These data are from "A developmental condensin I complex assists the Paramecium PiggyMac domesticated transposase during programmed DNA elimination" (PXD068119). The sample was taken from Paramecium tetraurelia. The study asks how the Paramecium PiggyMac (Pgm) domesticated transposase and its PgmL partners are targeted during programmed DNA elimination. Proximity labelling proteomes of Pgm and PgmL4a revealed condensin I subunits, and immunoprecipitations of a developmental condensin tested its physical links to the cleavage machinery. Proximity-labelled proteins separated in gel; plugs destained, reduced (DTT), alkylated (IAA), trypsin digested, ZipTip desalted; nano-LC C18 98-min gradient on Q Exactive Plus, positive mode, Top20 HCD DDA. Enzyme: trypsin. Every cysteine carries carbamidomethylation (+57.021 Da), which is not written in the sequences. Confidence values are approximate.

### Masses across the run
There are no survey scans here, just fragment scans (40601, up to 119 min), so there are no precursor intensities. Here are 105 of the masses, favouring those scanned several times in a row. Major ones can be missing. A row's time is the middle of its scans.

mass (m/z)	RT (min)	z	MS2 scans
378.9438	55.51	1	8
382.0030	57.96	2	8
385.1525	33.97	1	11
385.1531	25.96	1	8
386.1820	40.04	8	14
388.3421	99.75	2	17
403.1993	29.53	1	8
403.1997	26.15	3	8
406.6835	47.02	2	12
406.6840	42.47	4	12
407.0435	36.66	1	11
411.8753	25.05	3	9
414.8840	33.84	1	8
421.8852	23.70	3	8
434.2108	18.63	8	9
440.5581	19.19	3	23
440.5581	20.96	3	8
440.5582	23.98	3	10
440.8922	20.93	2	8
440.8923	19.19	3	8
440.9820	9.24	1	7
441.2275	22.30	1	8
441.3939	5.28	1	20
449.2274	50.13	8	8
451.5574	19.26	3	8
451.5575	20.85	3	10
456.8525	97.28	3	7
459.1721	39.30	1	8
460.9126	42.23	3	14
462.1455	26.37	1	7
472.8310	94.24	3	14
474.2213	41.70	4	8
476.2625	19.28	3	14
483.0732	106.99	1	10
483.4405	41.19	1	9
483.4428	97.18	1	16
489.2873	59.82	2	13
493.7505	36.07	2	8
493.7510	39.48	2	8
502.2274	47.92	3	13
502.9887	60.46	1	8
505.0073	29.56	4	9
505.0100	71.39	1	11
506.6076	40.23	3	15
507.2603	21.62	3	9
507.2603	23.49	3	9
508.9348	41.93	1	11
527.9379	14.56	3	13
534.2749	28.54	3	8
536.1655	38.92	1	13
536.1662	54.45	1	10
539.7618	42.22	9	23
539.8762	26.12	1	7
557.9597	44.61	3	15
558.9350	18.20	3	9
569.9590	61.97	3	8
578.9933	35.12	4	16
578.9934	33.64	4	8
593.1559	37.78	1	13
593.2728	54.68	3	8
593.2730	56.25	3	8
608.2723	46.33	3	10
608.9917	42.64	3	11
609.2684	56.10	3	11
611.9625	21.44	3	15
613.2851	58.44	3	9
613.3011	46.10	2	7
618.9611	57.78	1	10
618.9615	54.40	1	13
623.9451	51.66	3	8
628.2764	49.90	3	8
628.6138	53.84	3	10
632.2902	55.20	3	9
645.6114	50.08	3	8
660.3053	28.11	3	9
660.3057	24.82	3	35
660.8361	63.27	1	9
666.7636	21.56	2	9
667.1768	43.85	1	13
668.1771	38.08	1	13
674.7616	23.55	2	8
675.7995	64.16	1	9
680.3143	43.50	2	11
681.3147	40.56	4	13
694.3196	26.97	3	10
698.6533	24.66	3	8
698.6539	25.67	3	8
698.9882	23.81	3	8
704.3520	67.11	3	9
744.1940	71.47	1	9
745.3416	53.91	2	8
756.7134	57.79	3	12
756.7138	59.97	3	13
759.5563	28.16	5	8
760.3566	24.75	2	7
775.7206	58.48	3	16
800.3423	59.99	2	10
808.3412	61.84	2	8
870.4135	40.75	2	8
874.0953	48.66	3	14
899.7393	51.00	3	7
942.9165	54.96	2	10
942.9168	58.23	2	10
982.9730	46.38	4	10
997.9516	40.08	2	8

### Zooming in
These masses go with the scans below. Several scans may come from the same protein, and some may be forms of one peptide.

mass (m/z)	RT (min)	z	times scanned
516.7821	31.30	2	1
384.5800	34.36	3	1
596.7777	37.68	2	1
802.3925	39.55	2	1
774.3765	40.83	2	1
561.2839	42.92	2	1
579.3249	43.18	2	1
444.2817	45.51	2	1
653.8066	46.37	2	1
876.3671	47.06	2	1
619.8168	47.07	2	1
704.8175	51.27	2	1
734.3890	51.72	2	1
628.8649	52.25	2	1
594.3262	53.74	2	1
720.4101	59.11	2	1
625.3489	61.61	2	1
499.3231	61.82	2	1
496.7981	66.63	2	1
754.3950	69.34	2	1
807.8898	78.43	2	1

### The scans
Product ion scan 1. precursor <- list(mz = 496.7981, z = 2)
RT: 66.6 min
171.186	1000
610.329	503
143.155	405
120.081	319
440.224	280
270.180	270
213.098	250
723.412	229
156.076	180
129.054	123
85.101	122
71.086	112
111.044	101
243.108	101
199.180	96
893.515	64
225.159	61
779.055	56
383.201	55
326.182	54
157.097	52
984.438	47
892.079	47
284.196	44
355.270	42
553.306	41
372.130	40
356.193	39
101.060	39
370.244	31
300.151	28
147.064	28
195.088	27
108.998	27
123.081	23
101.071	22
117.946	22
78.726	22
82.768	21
Fragment matches: 156.076 = y1 +H, 213.098 = y2 +G, 326.182 = y3 +L, 383.201 = y4 +G, 440.224 = y5 +G, 553.306 = y6 +I, 610.329 = y7 +G, 723.412 = y8 +L, 893.515 = y10 +GI, 157.097 = b2 +VG, 270.180 = b3 +I, 195.088 = y2-H2O, 284.196 = int GIL
Sequence: VGILGIGGLGH (99%)

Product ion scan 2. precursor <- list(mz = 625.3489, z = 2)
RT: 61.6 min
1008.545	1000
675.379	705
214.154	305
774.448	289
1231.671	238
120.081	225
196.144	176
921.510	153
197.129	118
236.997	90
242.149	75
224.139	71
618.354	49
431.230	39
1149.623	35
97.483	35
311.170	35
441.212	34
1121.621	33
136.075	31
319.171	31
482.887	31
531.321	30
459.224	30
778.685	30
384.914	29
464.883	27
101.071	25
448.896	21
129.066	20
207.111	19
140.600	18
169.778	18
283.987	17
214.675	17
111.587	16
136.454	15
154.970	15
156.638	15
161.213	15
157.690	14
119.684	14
Fragment matches: 319.171 = y3 +GSR, 531.321 = y5 +LV, 618.354 = y6 +S, 675.379 = y7 +G, 774.448 = y8 +V, 921.510 = y9 +F, 1008.545 = y10 +S, 1121.621 = y11 +I, 242.149 = b2 +QI, 224.139 = b2-H2O, 311.170 = b3-H2O, 459.224 = b4-NH3, 101.071 = a1, 214.154 = a2, 120.081 = imm(F)
Sequence: QISFVGSLVGSR (99%)

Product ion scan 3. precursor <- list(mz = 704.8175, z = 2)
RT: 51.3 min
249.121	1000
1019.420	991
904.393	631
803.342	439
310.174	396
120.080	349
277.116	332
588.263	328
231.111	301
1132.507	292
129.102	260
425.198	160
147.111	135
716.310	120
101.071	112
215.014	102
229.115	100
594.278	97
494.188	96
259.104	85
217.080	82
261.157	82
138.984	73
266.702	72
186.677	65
Fragment matches: 147.111 = y1 +K, 310.174 = y2 +Y, 425.198 = y3 +D, 588.263 = y4 +Y, 716.310 = y5 +Q, 803.342 = y6 +S, 904.393 = y7 +T, 1019.420 = y8 +D, 1132.507 = y9 +L, 277.116 = b2 +EF, 129.102 = y1-H2O, 259.104 = b2-H2O, 249.121 = a2, 217.080 = int DT, 229.115 = int LD, 261.157 = int FL, 101.071 = imm(Q), 120.080 = imm(F)
Sequence: EFLDTSQYDYK (99%)

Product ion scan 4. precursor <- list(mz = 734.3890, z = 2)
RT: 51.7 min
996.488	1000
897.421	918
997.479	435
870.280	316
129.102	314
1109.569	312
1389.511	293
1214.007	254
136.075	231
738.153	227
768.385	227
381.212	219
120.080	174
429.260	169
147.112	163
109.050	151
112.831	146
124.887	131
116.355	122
Fragment matches: 147.112 = y1 +K, 381.212 = y3 +FS, 768.385 = y7, 897.421 = y8 +E, 996.488 = y9 +V, 1109.569 = y10 +L, 129.102 = y1-H2O, 120.080 = imm(F)
Sequence: IGSTLVESATQFSK (90%)

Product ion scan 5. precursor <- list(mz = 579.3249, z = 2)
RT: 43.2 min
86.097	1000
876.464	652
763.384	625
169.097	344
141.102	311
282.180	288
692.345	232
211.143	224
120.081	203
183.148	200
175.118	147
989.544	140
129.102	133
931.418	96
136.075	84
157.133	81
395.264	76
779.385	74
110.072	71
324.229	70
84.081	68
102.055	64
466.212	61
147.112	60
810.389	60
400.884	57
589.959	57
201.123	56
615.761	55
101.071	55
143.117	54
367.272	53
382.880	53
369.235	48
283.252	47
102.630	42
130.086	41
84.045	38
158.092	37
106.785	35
Fragment matches: 147.112 = y1 +K, 692.345 = y6, 763.384 = y7 +A, 876.464 = y8 +I, 989.544 = y9 +I, 169.097 = b2 +AP, 282.180 = b3 +I, 395.264 = b4 +I, 129.102 = y1-H2O, 130.086 = y1-NH3, 141.102 = a2, 367.272 = a4, 183.148 = int PI-CO, 201.123 = int IS, 211.143 = int PI, 324.229 = int PII, 84.045 = imm(E-H2O), 84.081 = imm(K-NH3), 86.097 = imm(L/I), 102.055 = imm(E)
Sequence: APIIAISTEDK (98%)

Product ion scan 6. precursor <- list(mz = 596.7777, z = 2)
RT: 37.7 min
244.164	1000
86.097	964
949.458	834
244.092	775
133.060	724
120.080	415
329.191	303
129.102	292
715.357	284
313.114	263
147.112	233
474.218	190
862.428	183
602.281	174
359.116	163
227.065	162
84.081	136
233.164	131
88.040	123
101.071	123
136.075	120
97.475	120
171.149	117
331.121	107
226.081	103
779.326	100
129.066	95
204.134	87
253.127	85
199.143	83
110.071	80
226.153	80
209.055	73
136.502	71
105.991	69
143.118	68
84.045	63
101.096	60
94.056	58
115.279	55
Fragment matches: 147.112 = y1 +K, 244.164 = y2 +P, 474.218 = y4 +DD, 602.281 = y5 +Q, 715.357 = y6 +L, 862.428 = y7 +F, 949.458 = y8 +S, 244.092 = b2 +DQ, 331.121 = b3 +S, 129.102 = y1-H2O, 226.153 = y2-H2O, 226.081 = b2-H2O, 227.065 = b2-NH3, 313.114 = b3-H2O, 88.040 = a1, 359.116 = int QDD, 84.045 = imm(Q-NH3), 84.081 = imm(K-NH3), 86.097 = imm(L/I), 101.071 = imm(Q), 120.080 = imm(F)
Sequence: DQSFLQDDPK (99%)

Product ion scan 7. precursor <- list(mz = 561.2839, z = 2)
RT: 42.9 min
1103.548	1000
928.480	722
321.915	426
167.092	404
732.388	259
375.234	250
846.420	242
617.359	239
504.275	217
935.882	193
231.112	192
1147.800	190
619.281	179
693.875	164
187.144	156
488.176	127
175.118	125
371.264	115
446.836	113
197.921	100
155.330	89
Fragment matches: 175.118 = y1 +R, 375.234 = y3 +SI, 504.275 = y4 +E, 617.359 = y5 +L, 732.388 = y6 +D, 846.420 = y7 +N, 488.176 = b4-NH3
Sequence: QFNDLESIR (99%)

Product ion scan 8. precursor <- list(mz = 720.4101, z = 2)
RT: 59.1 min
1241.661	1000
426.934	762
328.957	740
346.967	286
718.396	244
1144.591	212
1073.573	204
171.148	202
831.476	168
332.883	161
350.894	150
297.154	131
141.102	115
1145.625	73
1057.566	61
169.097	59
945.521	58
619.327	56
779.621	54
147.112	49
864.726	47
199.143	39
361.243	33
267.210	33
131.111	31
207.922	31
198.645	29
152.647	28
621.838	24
Fragment matches: 147.112 = y1 +K, 361.243 = y3 +TL, 619.327 = y5 +EE, 718.396 = y6 +V, 831.476 = y7 +L, 945.521 = y8 +N, 1073.573 = y9 +Q, 1241.661 = y11 +PA, 199.143 = b2 +VV, 171.148 = a2, 141.102 = int PA-CO, 169.097 = int PA, 297.154 = int PAQ
Sequence: VVPAQNLVEETLK (99%)

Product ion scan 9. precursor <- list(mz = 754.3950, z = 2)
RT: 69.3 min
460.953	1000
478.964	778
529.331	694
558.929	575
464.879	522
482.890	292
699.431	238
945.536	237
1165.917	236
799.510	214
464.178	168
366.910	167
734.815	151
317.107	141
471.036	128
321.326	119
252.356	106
Fragment matches: 529.331 = y5, 699.431 = y7 +GI, 945.536 = y9 +M(ox)V, 317.107 = b4, 464.178 = b5 +F
Sequence: SGGDFVM(ox)VGIPALTK (90%)

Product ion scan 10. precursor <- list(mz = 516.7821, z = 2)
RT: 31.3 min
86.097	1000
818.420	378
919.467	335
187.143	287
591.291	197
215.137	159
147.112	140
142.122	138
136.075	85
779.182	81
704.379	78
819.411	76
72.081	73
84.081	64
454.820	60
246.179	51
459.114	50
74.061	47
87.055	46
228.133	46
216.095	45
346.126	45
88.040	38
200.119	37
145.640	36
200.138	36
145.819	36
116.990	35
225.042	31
Fragment matches: 147.112 = y1 +K, 246.179 = y2 +V, 591.291 = y5 +TDE, 704.379 = y6 +L, 818.420 = y7 +N, 919.467 = y8 +T, 215.137 = b2 +IT, 187.143 = a2, 200.138 = int NL-CO, 216.095 = int TN, 228.133 = int NL, 72.081 = imm(V), 74.061 = imm(T), 84.081 = imm(K-NH3), 86.097 = imm(L/I), 87.055 = imm(N), 88.040 = imm(D)
Sequence: ITNLTDEVK (99%)

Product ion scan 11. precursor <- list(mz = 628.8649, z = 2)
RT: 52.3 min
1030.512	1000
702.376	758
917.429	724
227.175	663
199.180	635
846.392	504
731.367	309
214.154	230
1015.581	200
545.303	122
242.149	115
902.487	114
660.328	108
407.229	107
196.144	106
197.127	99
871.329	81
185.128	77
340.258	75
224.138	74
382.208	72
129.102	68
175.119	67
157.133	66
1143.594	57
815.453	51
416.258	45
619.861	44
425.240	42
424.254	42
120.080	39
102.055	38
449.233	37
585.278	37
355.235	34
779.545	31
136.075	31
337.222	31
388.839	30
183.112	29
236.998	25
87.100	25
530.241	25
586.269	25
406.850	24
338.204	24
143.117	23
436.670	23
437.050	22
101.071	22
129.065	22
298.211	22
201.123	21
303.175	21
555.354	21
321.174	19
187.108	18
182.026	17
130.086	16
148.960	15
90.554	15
Fragment matches: 321.174 = y3 +SSK, 449.233 = y4 +Q, 702.376 = y7 +PGV, 815.453 = y8 +L, 902.487 = y9 +S, 1015.581 = y10 +L, 242.149 = b2 +QI, 355.235 = b3 +L, 555.354 = b5 +SL, 129.102 = y1-H2O, 130.086 = y1-NH3, 224.138 = b2-H2O, 337.222 = b3-H2O, 338.204 = b3-NH3, 424.254 = b4-H2O, 425.240 = b4-NH3, 101.071 = a1, 214.154 = a2, 619.861 = parent-H2O++, 382.208 = int PGVQ
Sequence: QILSLPGVQSSK (99%)
Probable second peptide in the scan: ILLADADELQR (2+), giving 175.119 = y1, 227.175 = b2, 303.175 = y2, 340.258 = b3, 416.258 = y3, 545.303 = y4, 660.328 = y5, 731.367 = y6, 846.392 = y7, 917.429 = y8, 1030.512 = y9, 1143.594 = y10

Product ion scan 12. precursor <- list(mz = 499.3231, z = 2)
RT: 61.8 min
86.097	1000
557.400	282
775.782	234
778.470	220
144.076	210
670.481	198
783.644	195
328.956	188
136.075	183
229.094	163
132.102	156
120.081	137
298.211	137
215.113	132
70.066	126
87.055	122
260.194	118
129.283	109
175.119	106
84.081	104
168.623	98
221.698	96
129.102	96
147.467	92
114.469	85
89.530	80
Fragment matches: 260.194 = y2 +IK, 557.400 = y5 +IAL, 670.481 = y6 +I, 229.094 = b2 +NN, 129.102 = y1-H2O, 87.055 = a1, 298.211 = int IIA, 84.081 = imm(K-NH3), 86.097 = imm(L/I)
Sequence: NNVIIALIK (98%)

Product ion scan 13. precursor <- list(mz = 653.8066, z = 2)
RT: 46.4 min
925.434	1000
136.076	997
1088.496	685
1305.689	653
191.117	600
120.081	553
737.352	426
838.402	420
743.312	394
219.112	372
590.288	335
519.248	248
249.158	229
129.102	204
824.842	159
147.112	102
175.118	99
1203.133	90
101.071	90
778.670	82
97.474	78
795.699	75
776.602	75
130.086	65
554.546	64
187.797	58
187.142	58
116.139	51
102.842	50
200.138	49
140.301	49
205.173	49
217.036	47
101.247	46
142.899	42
Fragment matches: 175.118 = y1 +R, 519.248 = y4 +TQD, 590.288 = y5 +A, 737.352 = y6 +F, 838.402 = y7 +T, 925.434 = y8 +S, 1088.496 = y9 +Y, 219.112 = b2 +AF, 191.117 = a2, 101.071 = imm(Q), 120.081 = imm(F), 136.076 = imm(Y)
Sequence: AFYSTFATQDR (99%)

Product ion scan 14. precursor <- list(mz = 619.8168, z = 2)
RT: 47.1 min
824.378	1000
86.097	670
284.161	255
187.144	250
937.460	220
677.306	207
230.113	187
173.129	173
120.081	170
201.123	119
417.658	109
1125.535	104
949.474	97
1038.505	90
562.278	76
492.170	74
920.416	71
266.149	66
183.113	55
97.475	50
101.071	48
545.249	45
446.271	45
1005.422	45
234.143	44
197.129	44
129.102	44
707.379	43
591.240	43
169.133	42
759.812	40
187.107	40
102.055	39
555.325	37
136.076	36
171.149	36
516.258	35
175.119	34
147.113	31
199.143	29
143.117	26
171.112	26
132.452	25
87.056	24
Fragment matches: 147.113 = y1 +K, 234.143 = y2 +S, 562.278 = y5 +NDV, 677.306 = y6 +D, 824.378 = y7 +F, 937.460 = y8 +I, 1038.505 = y9 +T, 1125.535 = y10 +S, 201.123 = b2 +IS, 129.102 = y1-H2O, 545.249 = y5-NH3, 183.113 = b2-H2O, 284.161 = b3-H2O, 173.129 = a2, 187.107 = int VS, 492.170 = int FDND, 86.097 = imm(L/I), 87.056 = imm(N), 120.081 = imm(F)
Sequence: ISTIFDNDVSK (99%)

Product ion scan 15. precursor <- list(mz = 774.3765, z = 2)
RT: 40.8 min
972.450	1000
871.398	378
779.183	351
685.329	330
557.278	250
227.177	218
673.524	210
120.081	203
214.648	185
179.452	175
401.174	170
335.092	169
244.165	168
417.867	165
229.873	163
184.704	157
Fragment matches: 557.278 = y6, 685.329 = y7 +Q, 871.398 = y9 +GE, 972.450 = y10 +T, 227.177 = b2 +IL, 120.081 = imm(F)
Sequence: ILDSFTGEQGGGNPR (90%)

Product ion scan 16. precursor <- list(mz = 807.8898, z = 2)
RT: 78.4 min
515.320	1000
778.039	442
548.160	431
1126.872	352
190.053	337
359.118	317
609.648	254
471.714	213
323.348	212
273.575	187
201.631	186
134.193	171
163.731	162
Fragment matches: 515.320 = y5, 190.053 = b1 +(ac)-M(ox), 548.160 = b4 +DQD, 359.118 = int DQD
Sequence: (ac)-M(ox)DQDLYIYPGITK (90%)

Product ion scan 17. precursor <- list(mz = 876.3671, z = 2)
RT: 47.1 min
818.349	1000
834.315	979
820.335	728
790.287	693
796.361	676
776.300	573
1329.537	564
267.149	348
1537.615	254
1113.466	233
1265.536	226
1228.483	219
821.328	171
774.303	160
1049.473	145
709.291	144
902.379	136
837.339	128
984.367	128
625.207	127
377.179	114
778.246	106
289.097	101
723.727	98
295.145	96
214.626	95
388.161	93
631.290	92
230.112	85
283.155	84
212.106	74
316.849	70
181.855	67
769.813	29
Fragment matches: 709.291 = y6, 837.339 = y7 +Q, 1113.466 = y9 +FE, 1228.483 = y10 +D, 1329.537 = y11 +T, 295.145 = b2 +FF, 820.335 = y7-NH3, 1265.536 = y11-CH4SO, 267.149 = a2, 377.179 = int FQT
Sequence: FFQTDFEQNGSM(ox)ER (90%)

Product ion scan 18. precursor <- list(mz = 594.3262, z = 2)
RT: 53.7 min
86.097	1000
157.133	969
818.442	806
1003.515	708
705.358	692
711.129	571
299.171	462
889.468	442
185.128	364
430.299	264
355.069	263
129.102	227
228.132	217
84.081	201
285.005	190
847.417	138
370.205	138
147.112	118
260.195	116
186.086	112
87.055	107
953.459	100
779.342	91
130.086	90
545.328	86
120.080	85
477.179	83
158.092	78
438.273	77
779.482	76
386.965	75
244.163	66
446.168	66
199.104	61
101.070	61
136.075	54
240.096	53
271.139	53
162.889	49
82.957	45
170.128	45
Fragment matches: 147.112 = y1 +K, 260.195 = y2 +I, 430.299 = y4 +GL, 545.328 = y5 +D, 705.358 = y6 +C, 818.442 = y7 +L, 889.468 = y8 +A, 1003.515 = y9 +N, 185.128 = b2 +AL, 299.171 = b3 +N, 370.205 = b4 +A, 129.102 = y1-H2O, 130.086 = y1-NH3, 157.133 = a2, 158.092 = int NA-CO, 186.086 = int NA, 228.132 = int LN, 446.168 = int LCDG, 84.081 = imm(K-NH3), 86.097 = imm(L/I), 87.055 = imm(N)
Sequence: ALNALCDGLIK (99%)

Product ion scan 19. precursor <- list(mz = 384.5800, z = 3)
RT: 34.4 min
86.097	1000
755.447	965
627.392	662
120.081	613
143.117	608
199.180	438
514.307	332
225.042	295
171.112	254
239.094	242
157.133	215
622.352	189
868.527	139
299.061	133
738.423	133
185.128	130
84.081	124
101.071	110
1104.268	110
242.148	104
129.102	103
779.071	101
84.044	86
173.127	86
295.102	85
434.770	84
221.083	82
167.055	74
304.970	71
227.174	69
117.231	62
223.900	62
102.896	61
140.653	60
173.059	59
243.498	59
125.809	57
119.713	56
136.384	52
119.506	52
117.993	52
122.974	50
Fragment matches: 514.307 = y4, 627.392 = y5 +L, 755.447 = y6 +Q, 868.527 = y7 +I, 434.770 = y7++, 171.112 = b2 +VA, 129.102 = y1-H2O, 738.423 = y6-NH3, 143.117 = a2, 157.133 = int AL-CO, 185.128 = int AL, 199.180 = int LI-CO, 227.174 = int LI, 242.148 = int IQ, 84.044 = imm(Q-NH3), 84.081 = imm(K-NH3), 86.097 = imm(L/I), 101.071 = imm(Q)
Sequence: VALIQLNRPK (99%)

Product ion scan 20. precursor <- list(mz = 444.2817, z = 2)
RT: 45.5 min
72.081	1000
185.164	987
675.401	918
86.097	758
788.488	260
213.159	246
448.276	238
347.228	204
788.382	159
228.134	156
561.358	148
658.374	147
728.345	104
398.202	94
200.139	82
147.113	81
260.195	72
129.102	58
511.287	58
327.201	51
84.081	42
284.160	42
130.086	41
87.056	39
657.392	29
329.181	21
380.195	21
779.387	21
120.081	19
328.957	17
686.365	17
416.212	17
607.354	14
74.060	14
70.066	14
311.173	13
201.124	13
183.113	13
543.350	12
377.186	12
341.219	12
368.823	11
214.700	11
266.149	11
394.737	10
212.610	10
Fragment matches: 147.113 = y1 +K, 260.195 = y2 +L, 347.228 = y3 +S, 448.276 = y4 +T, 561.358 = y5 +L, 675.401 = y6 +N, 788.488 = y7 +L, 213.159 = b2 +VL, 327.201 = b3 +N, 129.102 = y1-H2O, 130.086 = y1-NH3, 543.350 = y5-H2O, 657.392 = y6-H2O, 658.374 = y6-NH3, 185.164 = a2, 183.113 = int SL-H2O, 200.139 = int LN-CO, 201.124 = int SL, 228.134 = int LN, 311.173 = int NLT-H2O, 329.181 = int NLT, 341.219 = int LNL, 416.212 = int NLTS, 72.081 = imm(V), 74.060 = imm(T), 84.081 = imm(K-NH3), 86.097 = imm(L/I), 87.056 = imm(N)
Sequence: VLNLTSLK (99%)

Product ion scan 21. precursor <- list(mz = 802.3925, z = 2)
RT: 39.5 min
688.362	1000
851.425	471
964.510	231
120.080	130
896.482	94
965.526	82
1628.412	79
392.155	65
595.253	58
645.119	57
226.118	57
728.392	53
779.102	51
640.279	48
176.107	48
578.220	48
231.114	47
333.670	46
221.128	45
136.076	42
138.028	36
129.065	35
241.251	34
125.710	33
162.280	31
Fragment matches: 688.362 = y6, 851.425 = y7 +Y, 964.510 = y8 +I, 640.279 = b5, 231.114 = b2-H2O, 221.128 = a2, 226.118 = int PQ, 392.155 = int NNY, 120.080 = imm(F), 136.076 = imm(Y)
Sequence: FTNNYIYPQSQTK (90%)

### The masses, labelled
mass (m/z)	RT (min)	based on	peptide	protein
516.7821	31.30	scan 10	ITNLTDEVK	B box-type domain-containing protein (A0DQP8)
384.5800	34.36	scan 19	VALIQLNRPK	Probable enoyl-CoA hydratase, mitochondrial (A0CEE4)
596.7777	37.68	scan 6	DQSFLQDDPK	Uncharacterized protein (A0CYN3)
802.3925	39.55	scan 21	FTNNYIYPQSQTK	B box-type domain-containing protein (A0DQP8)
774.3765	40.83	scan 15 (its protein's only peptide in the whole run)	ILDSFTGEQGGGNPR	Outer arm dynein beta heavy chain (Q94709) (rests on one peptide)
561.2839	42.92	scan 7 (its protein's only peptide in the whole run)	QFNDLESIR	Rieske domain-containing protein (A0CYB1) (rests on one peptide)
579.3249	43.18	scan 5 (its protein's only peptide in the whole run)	APIIAISTEDK	Pyruvate kinase (A0CM32) (rests on one peptide)
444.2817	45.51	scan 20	VLNLTSLK	Uncharacterized protein (A0CYN3)
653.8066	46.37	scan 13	AFYSTFATQDR	Probable enoyl-CoA hydratase, mitochondrial (A0CEE4)
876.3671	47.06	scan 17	FFQTDFEQNGSM(ox)ER	Vacuolar proton pump subunit B (A0CVK6)
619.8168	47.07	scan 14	ISTIFDNDVSK	asparagine--tRNA ligase (A0DKI6)
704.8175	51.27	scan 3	EFLDTSQYDYK	Uncharacterized protein (A0CYN3)
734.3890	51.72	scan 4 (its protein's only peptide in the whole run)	IGSTLVESATQFSK	Protein transport protein SEC23 (A0DQ67) (rests on one peptide)
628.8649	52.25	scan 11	QILSLPGVQSSK	Glutathione S-transferase (A0BKY9)
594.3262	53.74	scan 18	ALNALCDGLIK	Probable enoyl-CoA hydratase, mitochondrial (A0CEE4)
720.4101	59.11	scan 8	VVPAQNLVEETLK	Probable enoyl-CoA hydratase, mitochondrial (A0CEE4)
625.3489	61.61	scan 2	QISFVGSLVGSR	Enoyl reductase (ER) domain-containing protein (A0CTT6)
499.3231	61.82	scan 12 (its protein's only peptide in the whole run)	NNVIIALIK	TLDc domain-containing protein (A0BV06) (rests on one peptide)
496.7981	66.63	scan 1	VGILGIGGLGH	Enoyl reductase (ER) domain-containing protein (A0CTT6)
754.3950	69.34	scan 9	SGGDFVM(ox)VGIPALTK	Enoyl reductase (ER) domain-containing protein (A0CTT6)
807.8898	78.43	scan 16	(ac)-M(ox)DQDLYIYPGITK	Uncharacterized protein (A0CYN3)

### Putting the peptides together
- Scans 1, 2 and 9: 3 peptides of Enoyl reductase (ER) domain-containing protein (GSPATT00010437001, A0CTT6). These scans cover residues 187-197, 271-285 and 299-310 of its 366 residues.
- Scans 3, 6, 16 and 20: 4 peptides of Uncharacterized protein (GSPATT00011501001, A0CYN3). These scans cover residues 1-13, 33-42 and 45-63 of its 158 residues.
- Scans 8, 13, 18 and 19: 4 peptides of Probable enoyl-CoA hydratase, mitochondrial (GSPATT00037598001, A0CEE4). These scans cover residues 23-43, 188-200 and 238-248 of its 266 residues.
- Scans 10 and 21: 2 peptides of B box-type domain-containing protein (GSPATT00002765001, A0DQP8). These scans cover residues 143-155 and 243-251 of its 438 residues.